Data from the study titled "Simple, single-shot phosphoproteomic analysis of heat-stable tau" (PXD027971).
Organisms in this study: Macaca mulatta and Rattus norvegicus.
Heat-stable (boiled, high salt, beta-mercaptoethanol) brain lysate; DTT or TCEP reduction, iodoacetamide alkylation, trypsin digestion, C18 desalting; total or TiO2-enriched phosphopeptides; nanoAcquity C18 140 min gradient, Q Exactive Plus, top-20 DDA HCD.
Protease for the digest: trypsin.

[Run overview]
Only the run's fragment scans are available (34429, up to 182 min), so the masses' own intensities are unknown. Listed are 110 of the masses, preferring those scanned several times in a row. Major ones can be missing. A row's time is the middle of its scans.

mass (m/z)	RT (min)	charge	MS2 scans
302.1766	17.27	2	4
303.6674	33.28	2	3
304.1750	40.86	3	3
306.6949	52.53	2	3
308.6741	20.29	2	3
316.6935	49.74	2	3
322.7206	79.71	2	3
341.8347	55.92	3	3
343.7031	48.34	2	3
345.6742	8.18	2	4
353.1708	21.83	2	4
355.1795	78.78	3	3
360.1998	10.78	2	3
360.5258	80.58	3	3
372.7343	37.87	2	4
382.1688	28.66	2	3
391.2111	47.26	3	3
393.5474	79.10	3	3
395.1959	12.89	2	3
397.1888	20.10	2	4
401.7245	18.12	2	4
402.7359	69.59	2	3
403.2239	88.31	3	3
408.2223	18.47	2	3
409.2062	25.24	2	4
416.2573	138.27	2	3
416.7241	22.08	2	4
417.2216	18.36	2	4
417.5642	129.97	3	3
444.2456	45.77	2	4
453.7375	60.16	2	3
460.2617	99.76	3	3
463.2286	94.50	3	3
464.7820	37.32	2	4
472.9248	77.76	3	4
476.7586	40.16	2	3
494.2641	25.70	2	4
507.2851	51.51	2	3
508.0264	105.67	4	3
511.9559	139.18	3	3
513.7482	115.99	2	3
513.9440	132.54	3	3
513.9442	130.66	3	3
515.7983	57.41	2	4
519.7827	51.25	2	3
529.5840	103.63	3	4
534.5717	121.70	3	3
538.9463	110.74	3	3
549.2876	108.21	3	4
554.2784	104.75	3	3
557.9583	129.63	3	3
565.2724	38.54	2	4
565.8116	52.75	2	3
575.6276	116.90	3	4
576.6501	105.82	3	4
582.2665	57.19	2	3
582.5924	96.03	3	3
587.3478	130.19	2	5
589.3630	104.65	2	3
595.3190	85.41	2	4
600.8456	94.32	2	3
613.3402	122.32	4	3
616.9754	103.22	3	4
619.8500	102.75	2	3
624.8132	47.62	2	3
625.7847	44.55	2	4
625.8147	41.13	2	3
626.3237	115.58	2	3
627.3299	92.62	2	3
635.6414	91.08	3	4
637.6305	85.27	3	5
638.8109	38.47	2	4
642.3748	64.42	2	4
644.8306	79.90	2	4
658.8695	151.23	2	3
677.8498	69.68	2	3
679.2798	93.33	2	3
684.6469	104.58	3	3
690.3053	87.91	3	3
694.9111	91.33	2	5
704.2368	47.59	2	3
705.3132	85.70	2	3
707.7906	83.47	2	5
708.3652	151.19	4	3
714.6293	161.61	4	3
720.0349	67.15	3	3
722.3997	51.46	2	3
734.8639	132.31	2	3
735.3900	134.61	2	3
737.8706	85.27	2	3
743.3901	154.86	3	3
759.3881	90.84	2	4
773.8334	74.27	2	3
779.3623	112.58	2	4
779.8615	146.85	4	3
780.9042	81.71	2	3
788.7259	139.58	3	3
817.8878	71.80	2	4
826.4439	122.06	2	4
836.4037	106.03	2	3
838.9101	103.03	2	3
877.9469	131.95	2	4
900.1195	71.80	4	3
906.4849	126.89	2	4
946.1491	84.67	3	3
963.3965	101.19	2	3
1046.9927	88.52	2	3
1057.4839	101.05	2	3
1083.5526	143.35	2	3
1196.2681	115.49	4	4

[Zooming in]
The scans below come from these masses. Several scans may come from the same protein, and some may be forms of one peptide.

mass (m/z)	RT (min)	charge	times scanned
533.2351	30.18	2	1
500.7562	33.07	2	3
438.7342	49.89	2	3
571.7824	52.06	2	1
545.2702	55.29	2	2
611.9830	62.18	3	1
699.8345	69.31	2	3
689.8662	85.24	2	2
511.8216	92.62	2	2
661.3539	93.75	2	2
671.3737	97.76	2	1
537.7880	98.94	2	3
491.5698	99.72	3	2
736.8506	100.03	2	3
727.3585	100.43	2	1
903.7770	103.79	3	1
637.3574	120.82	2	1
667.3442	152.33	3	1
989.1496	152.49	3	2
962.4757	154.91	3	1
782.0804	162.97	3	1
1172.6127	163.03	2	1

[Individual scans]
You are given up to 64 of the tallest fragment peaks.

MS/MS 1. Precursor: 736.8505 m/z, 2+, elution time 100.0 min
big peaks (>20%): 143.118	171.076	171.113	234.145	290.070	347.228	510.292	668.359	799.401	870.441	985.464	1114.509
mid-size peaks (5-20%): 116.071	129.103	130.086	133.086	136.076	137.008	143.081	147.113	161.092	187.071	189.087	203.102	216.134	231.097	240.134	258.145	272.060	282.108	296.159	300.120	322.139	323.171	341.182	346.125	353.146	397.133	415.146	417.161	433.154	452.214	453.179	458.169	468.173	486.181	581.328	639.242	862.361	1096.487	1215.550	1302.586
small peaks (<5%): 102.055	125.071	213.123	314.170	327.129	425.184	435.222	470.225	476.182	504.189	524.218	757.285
Annotation: y1 = 147.113, y2 = 234.145, y3 = 347.228, y4 = 510.292, y5 = 581.328, y6 = 668.359, y7 = 799.401, y8 = 870.441, y9 = 985.464, y10 = 1114.509, y11 = 1215.550, y12 = 1302.586, b2 = 171.113, b3 = 258.145, y1-18 = 129.103, y1-17 = 130.086, y2-18 = 216.134, y10-18 = 1096.487, b3-18 = 240.134, b4-18 = 341.182, b5-18 = 470.225, a2 = 143.118, int. ST-28 = 161.092, int. ST-18 = 171.076, int. DA = 187.071, int. ST = 189.087, int. TE-28 = 203.102, int. TE = 231.097, int. SAY = 322.139, int. TED = 346.125, int. TEDA = 417.161, int. STED = 433.154, int. SAYI = 435.222, int. MSAY = 453.179, immonium E = 102.055, immonium Y = 136.076
Possible identities:
  GLSTEDAMSAYISK (99%)
Source protein: Acyl-CoA-binding domain-containing protein 7 (ACBD7, A0A1D5QHH2)

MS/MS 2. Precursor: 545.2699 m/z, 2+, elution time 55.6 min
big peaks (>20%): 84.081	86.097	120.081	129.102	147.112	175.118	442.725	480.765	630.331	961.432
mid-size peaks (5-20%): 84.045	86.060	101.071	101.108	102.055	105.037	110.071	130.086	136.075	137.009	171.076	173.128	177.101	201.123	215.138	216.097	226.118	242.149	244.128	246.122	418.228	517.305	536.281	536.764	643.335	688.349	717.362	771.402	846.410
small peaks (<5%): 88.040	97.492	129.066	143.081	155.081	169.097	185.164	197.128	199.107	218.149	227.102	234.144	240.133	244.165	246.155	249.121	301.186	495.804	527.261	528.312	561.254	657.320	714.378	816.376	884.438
Annotation: y1 = 175.118, y5 = 630.331, y6 = 717.362, y7 = 846.410, y8 = 961.432, b2 = 244.128, b2-18 = 226.118, b2-17 = 227.102, a1 = 101.108, immonium E-18 = 84.045, immonium K-17 = 84.081, immonium D = 88.040, immonium E = 102.055
Possible identities:
  KDESPATWR (95%)
Source protein: Protein phosphatase 1 regulatory subunit (PPP1R12A, I0FRY0)

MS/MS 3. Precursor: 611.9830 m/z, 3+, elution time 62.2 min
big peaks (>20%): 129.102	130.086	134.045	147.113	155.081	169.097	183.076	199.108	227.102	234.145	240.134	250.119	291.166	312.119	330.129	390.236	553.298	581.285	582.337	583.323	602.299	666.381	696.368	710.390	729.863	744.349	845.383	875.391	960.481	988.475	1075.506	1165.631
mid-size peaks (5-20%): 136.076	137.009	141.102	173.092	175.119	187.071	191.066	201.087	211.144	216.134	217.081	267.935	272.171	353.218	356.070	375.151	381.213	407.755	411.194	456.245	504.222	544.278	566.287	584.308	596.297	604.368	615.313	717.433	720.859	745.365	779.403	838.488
Annotation: y1 = 175.119, y2 = 272.171, y6 = 582.337, y7 = 710.390, y8 = 838.488, y11 = 1165.631, y11^2 = 583.323, y13^2 = 696.368, b2 = 201.087, b3 = 330.129, b2-18 = 183.076, b3-18 = 312.119, a2 = 173.092, int. PAA = 240.134, int. PTEK = 456.245
Possible identities:
  EAELPEPTEKQPAAAPR (99%)
Source protein: Microtubule-associated protein (MAPT, F6R387)

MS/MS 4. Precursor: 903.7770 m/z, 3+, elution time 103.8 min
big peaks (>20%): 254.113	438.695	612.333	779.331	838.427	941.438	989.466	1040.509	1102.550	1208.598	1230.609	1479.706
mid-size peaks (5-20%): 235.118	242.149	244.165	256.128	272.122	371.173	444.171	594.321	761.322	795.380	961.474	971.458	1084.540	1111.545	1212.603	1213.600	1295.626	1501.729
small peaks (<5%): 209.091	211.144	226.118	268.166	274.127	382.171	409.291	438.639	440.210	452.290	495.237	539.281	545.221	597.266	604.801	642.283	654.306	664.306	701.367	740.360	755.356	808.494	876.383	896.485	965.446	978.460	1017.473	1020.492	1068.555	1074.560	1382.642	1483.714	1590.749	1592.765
Annotation: y2 = 244.165, y6 = 612.333, y8 = 838.427, y9 = 941.438, y10 = 1040.509, y11 = 1111.545, y12 = 1208.598, y12^2 = 604.801, y13 = 1295.626, y15 = 1479.706, y15^2 = 740.360, b2 = 235.118, b7 = 664.306, b8 = 779.331, b9 = 876.383, b9^2 = 438.695, b10 = 989.466, b10^2 = 495.237, b11 = 1102.550, b12 = 1230.609, b15 = 1501.729, y6-18 = 594.321, y16-17 = 1590.749, y16-18^2 = 795.380, b8-18 = 761.322, b10-18 = 971.458, b11-18 = 1084.540, b12-18 = 1212.603, b15-18 = 1483.714, a10 = 961.474, a11 = 1074.560, int. PL = 211.144, int. QP = 226.118, int. IQ = 242.149, int. PSS-18 = 254.113, int. TPG = 256.128, int. PAV = 268.166, int. PSS = 272.122, int. PAVC = 371.173, int. PTPGS = 440.210, int. PGSSD = 444.171, int. PSSPAV = 539.281, int. PAVCPE = 597.266, b12-18 iso1 = 1213.600
Possible identities:
  HPTPGSSDPLIQPSSPAVCPEPPSSPK (99%)
Source protein: Microtubule-associated protein (MAPT, F6R387)

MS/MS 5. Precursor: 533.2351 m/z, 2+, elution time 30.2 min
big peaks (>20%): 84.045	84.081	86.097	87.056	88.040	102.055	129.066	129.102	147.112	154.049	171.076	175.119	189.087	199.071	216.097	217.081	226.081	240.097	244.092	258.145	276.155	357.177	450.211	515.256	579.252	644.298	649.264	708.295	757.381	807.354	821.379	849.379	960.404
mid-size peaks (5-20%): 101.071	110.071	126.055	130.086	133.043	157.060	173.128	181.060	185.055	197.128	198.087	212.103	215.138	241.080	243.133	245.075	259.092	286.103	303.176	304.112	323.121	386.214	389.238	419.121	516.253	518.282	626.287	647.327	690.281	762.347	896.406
Annotation: y1 = 147.112, y2 = 276.155, y5 = 649.264, y6 = 762.347, y7 = 849.379, b2 = 217.081, b3 = 304.112, y1-18 = 129.102, y1-17 = 130.086, y2-18 = 258.145, y8-18 = 960.404, b2-18 = 199.071, b3-18 = 286.103, a2 = 189.087, immonium E-18 = 84.045, immonium K-17 = 84.081, immonium L/I = 86.097, immonium D = 88.040, immonium E = 102.055
Possible identities:
  SESLDEEEK (99%)
Source protein: cAMP regulated phosphoprotein 21 (ARPP21, F7DCJ5)

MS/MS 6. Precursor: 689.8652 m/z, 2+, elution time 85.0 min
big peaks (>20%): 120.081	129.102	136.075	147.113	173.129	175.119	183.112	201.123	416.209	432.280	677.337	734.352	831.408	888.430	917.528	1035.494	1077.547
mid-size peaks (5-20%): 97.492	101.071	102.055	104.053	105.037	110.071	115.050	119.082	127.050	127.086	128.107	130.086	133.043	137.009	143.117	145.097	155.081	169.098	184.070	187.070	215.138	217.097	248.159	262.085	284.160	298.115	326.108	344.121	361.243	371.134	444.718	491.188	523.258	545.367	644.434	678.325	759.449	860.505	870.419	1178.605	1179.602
Annotation: y1 = 147.113, y2 = 248.159, y3 = 361.243, y4 = 432.280, y5 = 545.367, y6 = 644.434, y8 = 860.505, y9 = 917.528, y10 = 1077.547, y11 = 1178.605, b2 = 201.123, y1-18 = 129.102, y1-17 = 130.086, b2-18 = 183.112, b3-18 = 284.160, a2 = 173.129, immonium C(cam) = 133.043
Possible identities:
  VTTC[Carbamidomethyl]GTDVIALTK (99%)
Source protein: BLOC-1-related complex subunit 7 (BORCS7, G7N115)

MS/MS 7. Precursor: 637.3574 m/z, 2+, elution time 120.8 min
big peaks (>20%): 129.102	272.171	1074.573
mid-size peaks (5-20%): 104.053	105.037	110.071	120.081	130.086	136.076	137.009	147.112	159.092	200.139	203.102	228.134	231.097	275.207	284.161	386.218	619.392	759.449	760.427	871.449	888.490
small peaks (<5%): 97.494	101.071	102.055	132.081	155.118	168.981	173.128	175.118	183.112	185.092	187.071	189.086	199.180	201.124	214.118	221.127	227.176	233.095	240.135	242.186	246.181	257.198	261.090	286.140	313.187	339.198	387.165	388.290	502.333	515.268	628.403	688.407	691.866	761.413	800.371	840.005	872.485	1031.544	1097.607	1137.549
Annotation: y1 = 147.112, y2 = 275.207, y3 = 388.290, y4 = 502.333, y5 = 688.407, y6 = 759.449, y7 = 888.490, y8 = 1074.573, b2 = 200.139, b3 = 386.218, y1-18 = 129.102, y1-17 = 130.086, y2-18 = 257.198, b2-17 = 183.112, int. WEA = 387.165, immonium E = 102.055, immonium W = 159.092
Possible identities:
  AKWEAWNLKK (99%)
Source protein: Acyl-CoA-binding domain-containing protein 7 (ACBD7, A0A1D5QHH2)

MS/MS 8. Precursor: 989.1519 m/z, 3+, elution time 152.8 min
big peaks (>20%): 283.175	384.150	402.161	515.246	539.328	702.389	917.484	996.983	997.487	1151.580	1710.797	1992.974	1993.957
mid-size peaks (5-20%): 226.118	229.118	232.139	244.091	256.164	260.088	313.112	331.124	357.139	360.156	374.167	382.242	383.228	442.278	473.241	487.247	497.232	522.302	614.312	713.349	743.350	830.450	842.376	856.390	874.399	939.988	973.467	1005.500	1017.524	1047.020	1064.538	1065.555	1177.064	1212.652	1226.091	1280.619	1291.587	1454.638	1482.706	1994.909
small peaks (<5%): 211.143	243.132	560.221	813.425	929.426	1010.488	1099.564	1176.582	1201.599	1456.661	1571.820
Annotation: y2 = 232.139, y4 = 442.278, y5 = 539.328, y6 = 702.389, y7 = 830.450, y8 = 917.484, y9 = 1064.538, y10 = 1151.580, y11 = 1280.619, y13 = 1482.706, y15 = 1710.797, y18 = 1992.974, y18^2 = 996.983, y22^2 = 1226.091, b3 = 260.088, b4 = 331.124, b5 = 402.161, b6 = 515.246, b7 = 614.312, b8 = 743.350, b9 = 874.399, b10 = 973.467, y5-17 = 522.302, y7-17 = 813.425, b4-18 = 313.112, b5-18 = 384.150, b6-18 = 497.232, b9-18 = 856.390, a5 = 374.167, a6 = 487.247, int. PL = 211.143, int. VE = 229.118, int. GDA = 244.091, int. AAI = 256.164, int. PGK = 283.175, int. VEM = 360.156, int. VPGK = 382.242, int. IVEM = 473.241, int. PMCVE = 560.221, y18^2 iso1 = 997.487
Possible identities:
  SGDAAIVEMVPGKPMCVESFSQYPPLGR (99%)
Source protein: Elongation factor 1-alpha 2 (Eef1a2, P62632, Rattus norvegicus)

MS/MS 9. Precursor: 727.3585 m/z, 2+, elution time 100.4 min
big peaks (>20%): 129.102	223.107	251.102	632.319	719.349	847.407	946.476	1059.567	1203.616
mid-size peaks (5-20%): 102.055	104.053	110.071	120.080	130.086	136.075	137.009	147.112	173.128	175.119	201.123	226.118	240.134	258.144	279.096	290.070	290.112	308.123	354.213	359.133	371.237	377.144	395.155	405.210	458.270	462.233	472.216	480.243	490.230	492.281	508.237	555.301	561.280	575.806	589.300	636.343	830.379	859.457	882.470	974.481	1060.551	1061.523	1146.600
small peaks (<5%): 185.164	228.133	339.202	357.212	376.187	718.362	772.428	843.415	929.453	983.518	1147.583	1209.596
Annotation: y1 = 175.119, y3 = 371.237, y4 = 458.270, y5 = 561.280, y6 = 632.319, y7 = 719.349, y8 = 847.407, y9 = 946.476, y10 = 1059.567, y11 = 1146.600, y12 = 1203.616, b2 = 251.102, b3 = 308.123, b4 = 395.155, b5 = 508.237, y3-17 = 354.213, y8-17 = 830.379, y9-17 = 929.453, b3-18 = 290.112, b4-18 = 377.144, b5-18 = 490.230, b6-18 = 589.300, a2 = 223.107, a5 = 480.243, parent-18^2 = 718.362, int. SL-28 = 173.128, int. SL = 201.123, int. VQ = 228.133, int. GSL-18 = 240.134, int. GSL = 258.144, int. GSLV = 357.212, immonium Y = 136.075
Possible identities:
  SYGSLVQSACSPVR (99%)
Source protein: LysM and putative peptidoglycan-binding domain-containing protein 1 (LYSMD1, H9Z8T1)

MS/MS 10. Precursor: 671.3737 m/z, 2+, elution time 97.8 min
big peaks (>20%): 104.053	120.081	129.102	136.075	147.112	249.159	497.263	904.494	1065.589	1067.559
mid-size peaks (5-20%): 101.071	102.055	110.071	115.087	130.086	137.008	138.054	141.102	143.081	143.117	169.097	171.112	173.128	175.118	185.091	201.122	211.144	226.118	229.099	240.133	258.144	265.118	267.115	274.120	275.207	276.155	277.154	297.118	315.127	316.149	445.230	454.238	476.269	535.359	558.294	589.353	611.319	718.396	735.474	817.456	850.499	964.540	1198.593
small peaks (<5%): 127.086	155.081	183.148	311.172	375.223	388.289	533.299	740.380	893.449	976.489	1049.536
Annotation: y1 = 147.112, y2 = 275.207, y3 = 388.289, y4 = 535.359, y6 = 735.474, y7 = 850.499, y8 = 964.540, y9 = 1065.589, y9^2 = 533.299, b2 = 277.154, y1-18 = 129.102, y1-17 = 130.086, b9-18 = 1049.536, a2 = 249.159, int. DSI = 316.149, immonium F = 120.081, immonium Y = 136.075
Possible identities:
  LYTNDSIFLKK (99%)
Source protein: LysM and putative peptidoglycan-binding domain-containing protein 1 (LYSMD1, H9Z8T1)

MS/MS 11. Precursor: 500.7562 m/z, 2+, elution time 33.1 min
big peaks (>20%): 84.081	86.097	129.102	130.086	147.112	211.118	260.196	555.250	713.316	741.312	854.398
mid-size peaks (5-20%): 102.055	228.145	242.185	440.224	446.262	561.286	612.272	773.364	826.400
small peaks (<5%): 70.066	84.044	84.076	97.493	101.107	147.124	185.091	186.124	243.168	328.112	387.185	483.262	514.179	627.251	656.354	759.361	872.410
Annotation: y1 = 147.112, y2 = 260.196, y4 = 446.262, y5 = 561.286, y7 = 773.364, y7^2 = 387.185, b2 = 228.145, b4 = 440.224, b5 = 555.250, b6 = 612.272, b7 = 741.312, b8 = 854.398, y1-18 = 129.102, y1-17 = 130.086, y2-18 = 242.185, y2-17 = 243.168, b2-17 = 211.118, a7 = 713.316, a8 = 826.400, int. PDD = 328.112, int. PDDGE = 514.179, immonium P = 70.066, immonium E-18 = 84.044, immonium K-17 = 84.081, immonium L/I = 86.097, immonium K = 101.107, immonium E = 102.055
Possible identities:
  ARPDDGELK (99%)
Source protein: Acyl-CoA-binding domain-containing protein 7 (ACBD7, A0A1D5QHH2)

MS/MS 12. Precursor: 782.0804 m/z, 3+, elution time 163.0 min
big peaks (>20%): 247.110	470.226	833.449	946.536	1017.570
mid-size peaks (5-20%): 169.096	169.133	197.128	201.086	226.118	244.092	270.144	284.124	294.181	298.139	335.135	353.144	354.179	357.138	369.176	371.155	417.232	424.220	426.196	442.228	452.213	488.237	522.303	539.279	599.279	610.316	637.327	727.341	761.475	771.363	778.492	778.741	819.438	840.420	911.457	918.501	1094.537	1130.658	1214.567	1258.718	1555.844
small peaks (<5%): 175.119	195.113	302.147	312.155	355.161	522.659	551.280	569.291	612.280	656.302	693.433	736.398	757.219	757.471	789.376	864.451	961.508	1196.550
Annotation: y1 = 175.119, y4 = 522.303, y5 = 637.327, y6 = 736.398, y7 = 833.449, y7^2 = 417.232, y8 = 946.536, y9 = 1017.570, y10 = 1130.658, y12 = 1258.718, y15 = 1555.844, b2 = 201.086, b5 = 488.237, b8 = 789.376, b13 = 1214.567, b3-18 = 284.124, b4-18 = 371.155, b5-18 = 470.226, b8-18 = 771.363, b13-18 = 1196.550, int. PA = 169.096, int. VP-28 = 169.133, int. VP = 197.128, int. PAE = 298.139, int. PGF = 302.147, int. PVD = 312.155, int. PAEG = 355.161, int. PAEGA = 426.196, int. PAEGAI = 539.279, int. PGFPAE = 599.279
Possible identities:
  EATSVPGFPAEGAIALPVDFLSR (99%)
Source protein: Microtubule-associated protein (MAPT, F6R387)

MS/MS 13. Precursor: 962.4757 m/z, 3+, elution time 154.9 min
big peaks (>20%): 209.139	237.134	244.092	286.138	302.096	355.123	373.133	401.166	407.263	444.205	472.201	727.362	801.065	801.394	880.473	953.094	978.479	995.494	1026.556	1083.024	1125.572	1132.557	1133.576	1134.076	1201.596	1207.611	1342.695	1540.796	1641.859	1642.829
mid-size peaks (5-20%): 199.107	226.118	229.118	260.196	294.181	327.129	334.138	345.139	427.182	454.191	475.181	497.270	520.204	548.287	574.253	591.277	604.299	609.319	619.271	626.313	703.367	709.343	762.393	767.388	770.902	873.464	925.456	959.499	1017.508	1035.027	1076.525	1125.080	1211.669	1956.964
Annotation: y2 = 260.196, y3 = 407.263, y5 = 609.319, y7 = 767.388, y8 = 880.473, y9 = 995.494, y10 = 1132.557, y12 = 1342.695, y14 = 1540.796, y14^2 = 770.902, y18^2 = 978.479, y19^2 = 1035.027, y21^2 = 1134.076, y22^2 = 1207.611, b3 = 244.092, b4 = 373.133, b5 = 472.201, b6 = 619.271, y14-17^2 = 762.393, y21-18^2 = 1125.080, y21-17^2 = 1125.572, b4-18 = 355.123, b5-18 = 454.191, a4 = 345.139, a5 = 444.205, a6 = 591.277, int. PT = 199.107, int. EV = 229.118, int. GEV = 286.138, int. N[Deamidated]GE = 302.096, int. N[Deamidated]GEV = 401.166, int. PTLGQ = 497.270, int. PTLGQE = 626.313
Possible identities:
  AN[Deamidated]GEVFPTLGQETPTPIHDLSASDFLK (95%)
Source protein: LysM and putative peptidoglycan-binding domain-containing protein 1 (LYSMD1, H9Z8T1)

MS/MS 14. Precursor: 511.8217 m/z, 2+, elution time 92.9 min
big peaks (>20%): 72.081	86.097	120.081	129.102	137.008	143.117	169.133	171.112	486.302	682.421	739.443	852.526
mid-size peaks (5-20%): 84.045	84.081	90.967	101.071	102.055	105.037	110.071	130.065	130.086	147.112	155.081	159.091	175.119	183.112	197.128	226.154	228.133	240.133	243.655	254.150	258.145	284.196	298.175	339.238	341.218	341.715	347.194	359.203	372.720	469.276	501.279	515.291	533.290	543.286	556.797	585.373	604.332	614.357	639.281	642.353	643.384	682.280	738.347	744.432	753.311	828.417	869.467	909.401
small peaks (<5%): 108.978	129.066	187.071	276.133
Annotation: y1 = 175.119, y4 = 486.302, y5 = 585.373, y6 = 682.421, y6^2 = 341.715, y7 = 739.443, y8 = 852.526, b2 = 171.112, b3 = 284.196, b4 = 341.218, y4-17 = 469.276, a2 = 143.117, int. GP = 155.081, int. PV-28 = 169.133, int. PV = 197.128, int. GPV = 254.150, immonium V = 72.081, immonium L/I = 86.097
Possible identities:
  AVLGPVPLTR (99%)
Source protein: LysM and putative peptidoglycan-binding domain-containing protein 1 (LYSMD1, H9Z8T1)

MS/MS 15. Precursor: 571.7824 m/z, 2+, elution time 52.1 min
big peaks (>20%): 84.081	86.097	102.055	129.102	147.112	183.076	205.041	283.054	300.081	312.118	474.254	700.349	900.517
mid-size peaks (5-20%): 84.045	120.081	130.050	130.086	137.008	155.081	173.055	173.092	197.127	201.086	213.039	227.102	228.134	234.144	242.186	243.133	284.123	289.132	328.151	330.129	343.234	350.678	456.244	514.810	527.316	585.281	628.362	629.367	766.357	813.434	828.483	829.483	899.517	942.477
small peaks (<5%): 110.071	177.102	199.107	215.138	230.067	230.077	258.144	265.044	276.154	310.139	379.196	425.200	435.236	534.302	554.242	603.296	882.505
Relative to scan 3, the neutral mass is about 691.38 Da lighter. The peaks in common include scan 3's b2 and b3. Moved by the same mass, divided by the ion's charge: scan 3's y8 to 147.112 (y1 here), y11 to 474.254 (y4 here), y13^2 to 350.678 (y6^2 here).
Annotation: y1 = 147.112, y2 = 276.154, y4 = 474.254, y5 = 603.296, y6 = 700.349, y6^2 = 350.678, y7 = 813.434, y8 = 942.477, b2 = 201.086, b3 = 330.129, b7 = 766.357, y1-18 = 129.102, y1-17 = 130.086, y2-18 = 258.144, y4-18 = 456.244, y5-18 = 585.281, b2-18 = 183.076, b3-18 = 312.118, b4-18 = 425.200, a1 = 102.055, a2 = 173.092, int. EPT-18 = 310.139, int. EPT = 328.151, int. PEPTE = 554.242, immonium E-18 = 84.045, immonium K-17 = 84.081, immonium L/I = 86.097
Possible identities:
  EAELPEPTEK (99%)
Source protein: Microtubule-associated protein (MAPT, F6R387)
Likely interfering peptide: LKATVTPSPVK, charge 2, m/z 570.85; its peaks: b2 = 242.186, y3 = 343.234, y5 = 527.316, y6 = 628.362, y8 = 828.483, y9 = 899.517

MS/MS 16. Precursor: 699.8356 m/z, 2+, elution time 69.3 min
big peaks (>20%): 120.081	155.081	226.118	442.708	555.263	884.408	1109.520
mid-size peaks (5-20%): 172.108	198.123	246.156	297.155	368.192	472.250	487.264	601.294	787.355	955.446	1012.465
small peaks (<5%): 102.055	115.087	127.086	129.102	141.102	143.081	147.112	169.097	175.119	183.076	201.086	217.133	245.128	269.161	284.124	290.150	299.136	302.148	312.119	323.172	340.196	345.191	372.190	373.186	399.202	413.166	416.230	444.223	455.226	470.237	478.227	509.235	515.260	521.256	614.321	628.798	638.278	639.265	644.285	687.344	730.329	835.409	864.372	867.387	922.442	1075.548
Annotation: y1 = 175.119, y2 = 246.156, y4 = 472.250, y5 = 601.294, y6 = 730.329, y7 = 787.355, y8 = 884.408, y8^2 = 442.708, y9 = 955.446, y9^2 = 478.227, y10 = 1012.465, y11 = 1109.520, y11^2 = 555.263, y12^2 = 628.798, b2 = 143.081, b3 = 290.150, b5 = 444.223, b6 = 515.260, y4-17 = 455.226, y8-17 = 867.387, a2 = 115.087, a5 = 416.230, a6 = 487.264, int. PG-28 = 127.086, int. AP-28 = 141.102, int. PG = 155.081, int. AP = 169.097, int. EA-18 = 183.076, int. EA = 201.086, int. FP-28 = 217.133, int. PGA = 226.118, int. FP = 245.128, int. PGE = 284.124, int. FPG = 302.148, int. PGAP = 323.172, int. AFPG = 373.186, int. PGEE = 413.166, int. PGAPGE = 509.235, int. PGEEPE = 639.265, immonium E = 102.055, immonium F = 120.081
Possible identities:
  AAFPGAPGEEPEAR (99%)
Source protein: Microtubule-associated protein (MAPT, F6R387)

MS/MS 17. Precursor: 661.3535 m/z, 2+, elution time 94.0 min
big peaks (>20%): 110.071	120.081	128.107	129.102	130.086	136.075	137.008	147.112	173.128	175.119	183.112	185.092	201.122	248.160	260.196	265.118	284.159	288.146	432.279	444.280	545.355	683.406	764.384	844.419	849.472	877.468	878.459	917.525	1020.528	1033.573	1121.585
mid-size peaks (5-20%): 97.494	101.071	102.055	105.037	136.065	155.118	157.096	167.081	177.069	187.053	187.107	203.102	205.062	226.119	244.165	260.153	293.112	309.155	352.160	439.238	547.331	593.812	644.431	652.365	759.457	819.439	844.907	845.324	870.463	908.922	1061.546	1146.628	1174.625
Compared with scan 6, the neutral mass is about 57.02 Da lighter. Recurring here: scan 6's b2, y1, y2, y4, y6 and y9. Shifted by that mass: scan 6's y10 to 1020.528, y11 to 1121.585.
Annotation: y1 = 147.112, y2 = 248.160, y4 = 432.279, y6 = 644.431, y7 = 759.457, y9 = 917.525, y10 = 1020.528, y11 = 1121.585, b2 = 201.122, y1-18 = 129.102, y1-17 = 130.086, b2-18 = 183.112, b3-18 = 284.159, a2 = 173.128
Possible identities:
  VTTCGTDVIALTK (99%)
Source protein: BLOC-1-related complex subunit 7 (BORCS7, G7N115)

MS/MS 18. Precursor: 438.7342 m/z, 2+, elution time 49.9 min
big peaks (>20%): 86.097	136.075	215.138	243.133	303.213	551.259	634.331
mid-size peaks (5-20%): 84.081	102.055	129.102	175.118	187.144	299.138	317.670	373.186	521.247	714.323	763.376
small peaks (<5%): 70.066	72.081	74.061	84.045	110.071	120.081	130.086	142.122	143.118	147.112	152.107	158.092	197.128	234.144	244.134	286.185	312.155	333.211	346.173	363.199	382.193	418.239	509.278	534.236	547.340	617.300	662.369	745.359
Annotation: y1 = 175.118, y2 = 303.213, y5 = 634.331, y5^2 = 317.670, y6 = 763.376, y6^2 = 382.193, b2 = 243.133, y1-17 = 158.092, y2-17 = 286.185, y5-17 = 617.300, y6-18 = 745.359, y6-18^2 = 373.186, a2 = 215.138, immonium E-18 = 84.045, immonium K-17 = 84.081, immonium L/I = 86.097, immonium E = 102.055
Possible identities:
  LEMEAKR (35%)
Source protein: Unconventional myosin-VI (EGK_15094, G7MPR9), if the peptide is right

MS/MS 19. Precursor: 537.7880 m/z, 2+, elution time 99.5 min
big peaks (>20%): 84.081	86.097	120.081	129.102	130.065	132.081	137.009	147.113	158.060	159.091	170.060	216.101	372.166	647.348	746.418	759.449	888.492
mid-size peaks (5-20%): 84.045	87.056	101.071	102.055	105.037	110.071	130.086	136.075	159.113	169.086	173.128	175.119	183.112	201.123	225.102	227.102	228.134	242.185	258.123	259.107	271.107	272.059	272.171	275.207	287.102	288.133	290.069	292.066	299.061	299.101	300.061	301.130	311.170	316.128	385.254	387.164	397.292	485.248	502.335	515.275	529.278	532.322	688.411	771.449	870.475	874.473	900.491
Compared with scan 7, the neutral mass is about 199.14 Da lighter. The peaks in common include that scan's y1, y2, y4, y5, y6 and y7.
Annotation: y1 = 147.113, y2 = 275.207, y4 = 502.335, y5 = 688.411, y6 = 759.449, y7 = 888.492, b2 = 316.128, b3 = 387.164, y1-18 = 129.102, y1-17 = 130.086, y7-18 = 870.475, a2 = 288.133, parent-17^2 = 529.278, int. AWN = 372.166, int. AWNL = 485.248, immonium E-18 = 84.045, immonium K-17 = 84.081, immonium L/I = 86.097, immonium N = 87.056, immonium E = 102.055, immonium W = 159.091
Possible identities:
  WEAWNLKK (99%)
Source protein: Acyl-CoA-binding domain-containing protein 7 (ACBD7, A0A1D5QHH2)

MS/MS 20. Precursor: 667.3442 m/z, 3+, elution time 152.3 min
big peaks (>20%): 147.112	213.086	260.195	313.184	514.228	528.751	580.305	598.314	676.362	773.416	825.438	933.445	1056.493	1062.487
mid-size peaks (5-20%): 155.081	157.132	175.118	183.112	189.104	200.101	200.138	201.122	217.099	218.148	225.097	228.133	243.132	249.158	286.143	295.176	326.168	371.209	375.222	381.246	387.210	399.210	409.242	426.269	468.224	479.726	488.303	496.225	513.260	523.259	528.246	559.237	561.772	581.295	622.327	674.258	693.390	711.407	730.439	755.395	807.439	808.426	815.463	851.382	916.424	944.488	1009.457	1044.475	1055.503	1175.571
Annotation: y1 = 147.112, y2 = 260.195, y3 = 375.222, y4 = 488.303, y6 = 676.362, y7 = 773.416, y7^2 = 387.210, y8 = 933.445, y9 = 1062.487, y10 = 1175.571, b2 = 200.101, b3 = 313.184, b4 = 426.269, b6 = 598.314, b8 = 825.438, y8-17 = 916.424, y9-18 = 1044.475, b3-18 = 295.176, b4-17 = 409.242, b6-18 = 580.305, b7-18 = 693.390, int. PG = 155.081, int. IN-28 = 200.138, int. IN = 228.133, int. IE = 243.132, int. PGMLD = 514.228
Possible identities:
  QAIIGDINIEC[Carbamidomethyl]PGMLDLK (99%)
Source protein: Acyl-CoA-binding domain-containing protein 7 (ACBD7, A0A1D5QHH2)

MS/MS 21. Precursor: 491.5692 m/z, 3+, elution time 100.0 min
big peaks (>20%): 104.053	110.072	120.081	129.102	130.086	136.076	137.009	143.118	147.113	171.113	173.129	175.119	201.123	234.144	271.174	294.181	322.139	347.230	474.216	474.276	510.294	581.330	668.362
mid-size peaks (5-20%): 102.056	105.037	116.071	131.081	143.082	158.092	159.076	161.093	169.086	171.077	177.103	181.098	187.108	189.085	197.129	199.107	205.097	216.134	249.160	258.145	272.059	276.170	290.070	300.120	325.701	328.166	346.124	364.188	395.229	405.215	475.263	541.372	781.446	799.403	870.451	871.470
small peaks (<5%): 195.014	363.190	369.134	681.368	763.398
The same neutral mass as scan 1, at another charge and at about the same time. Shared peaks include scan 1's b3, y1, y2, y3, y4, y5, y6 and y7.
Annotation: y1 = 147.113, y2 = 234.144, y3 = 347.230, y4 = 510.294, y5 = 581.330, y6 = 668.362, y7 = 799.403, b2 = 171.113, b3 = 258.145, y1-18 = 129.102, y1-17 = 130.086, y2-18 = 216.134, a2 = 143.118, int. SA-28 = 131.081, int. SA = 159.076, int. ST-28 = 161.093, int. ST-18 = 171.077, int. LS-28 = 173.129, int. ST = 189.085, int. LS = 201.123, int. SAY = 322.139, int. TED = 346.124, int. YIS = 364.188, immonium E = 102.056, immonium M = 104.053, immonium Y = 136.076
Possible identities:
  GLSTEDAMSAYISK (99%)
Source protein: Acyl-CoA-binding domain-containing protein 7 (ACBD7, A0A1D5QHH2)

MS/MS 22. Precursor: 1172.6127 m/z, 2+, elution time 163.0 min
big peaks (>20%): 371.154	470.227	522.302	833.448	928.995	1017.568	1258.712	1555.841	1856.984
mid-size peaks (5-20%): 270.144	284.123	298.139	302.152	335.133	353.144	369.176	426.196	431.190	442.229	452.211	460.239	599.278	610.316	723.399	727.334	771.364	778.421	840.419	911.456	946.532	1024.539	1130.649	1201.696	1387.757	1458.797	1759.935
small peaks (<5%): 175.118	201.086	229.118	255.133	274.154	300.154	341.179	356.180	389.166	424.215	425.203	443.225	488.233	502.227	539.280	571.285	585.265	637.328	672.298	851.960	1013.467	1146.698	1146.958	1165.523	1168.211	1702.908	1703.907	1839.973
The same neutral mass as scan 12, in a different charge state and at about the same time. Recurring here: scan 12's y4, y5, y7, y8, y9, y10, y12 and y15.
Annotation: y1 = 175.118, y4 = 522.302, y5 = 637.328, y7 = 833.448, y8 = 946.532, y9 = 1017.568, y10 = 1130.649, y11 = 1201.696, y12 = 1258.712, y13 = 1387.757, y14 = 1458.797, y15 = 1555.841, y15^2 = 778.421, y16 = 1702.908, y16^2 = 851.960, y17 = 1759.935, y18 = 1856.984, y18^2 = 928.995, b2 = 201.086, b4 = 389.166, b5 = 488.233, y18-17 = 1839.973, b3-18 = 284.123, b4-18 = 371.154, b5-18 = 470.227, b8-18 = 771.364, a5 = 460.239, int. PAE = 298.139, int. SVPG = 341.179, int. PAEGA = 426.196, int. PAEGAI = 539.280, int. PGFPAE = 599.278, y16 iso1 = 1703.907
Possible identities:
  EATSVPGFPAEGAIALPVDFLSR (99%)
Source protein: Microtubule-associated protein (MAPT, F6R387)

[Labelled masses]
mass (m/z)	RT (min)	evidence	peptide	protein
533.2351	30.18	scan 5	SESLDEEEK	ARPP21
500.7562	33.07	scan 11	ARPDDGELK	ACBD7
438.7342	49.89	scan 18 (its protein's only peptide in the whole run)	LEMEAKR (only a guess)	Unconventional myosin-VI (G7MPR9), if the peptide is right (rests on one peptide)
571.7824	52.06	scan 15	EAELPEPTEK	MAPT
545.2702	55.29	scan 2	KDESPATWR	PPP1R12A
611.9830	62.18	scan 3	EAELPEPTEKQPAAAPR	MAPT
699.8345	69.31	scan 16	AAFPGAPGEEPEAR	MAPT
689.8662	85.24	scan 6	VTTC[Carbamidomethyl]GTDVIALTK	BORCS7
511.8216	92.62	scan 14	AVLGPVPLTR	LYSMD1
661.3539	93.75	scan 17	VTTCGTDVIALTK	BORCS7
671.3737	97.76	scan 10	LYTNDSIFLKK	LYSMD1
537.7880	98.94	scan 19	WEAWNLKK	ACBD7
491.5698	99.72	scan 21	GLSTEDAMSAYISK	ACBD7
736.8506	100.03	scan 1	GLSTEDAMSAYISK	ACBD7
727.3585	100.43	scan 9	SYGSLVQSACSPVR	LYSMD1
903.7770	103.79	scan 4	HPTPGSSDPLIQPSSPAVCPEPPSSPK	MAPT
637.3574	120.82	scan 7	AKWEAWNLKK	ACBD7
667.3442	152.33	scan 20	QAIIGDINIEC[Carbamidomethyl]PGMLDLK	ACBD7
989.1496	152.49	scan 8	SGDAAIVEMVPGKPMCVESFSQYPPLGR	Eef1a2
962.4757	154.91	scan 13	AN[Deamidated]GEVFPTLGQETPTPIHDLSASDFLK	LYSMD1
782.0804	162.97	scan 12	EATSVPGFPAEGAIALPVDFLSR	MAPT
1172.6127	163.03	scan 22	EATSVPGFPAEGAIALPVDFLSR	MAPT

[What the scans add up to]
- Scans 1, 7, 11, 19, 20 and 21: 5 peptides of Acyl-CoA-binding domain-containing protein 7 (ACBD7, A0A1D5QHH2). These scans cover residues 19-27, 35-52 and 55-78 of its 88 residues.
- Scans 3, 4, 12, 15, 16 and 22: 5 peptides of Microtubule-associated protein (MAPT, F6R387). These scans cover residues 252-274, 325-338, 348-364 and 414-440 of its 776 residues.
- Scans 9, 10, 13 and 14: 4 peptides of LysM and putative peptidoglycan-binding domain-containing protein 1 (LYSMD1, H9Z8T1). These scans cover residues 23-36, 70-80, 133-159 and 201-210 of its 227 residues.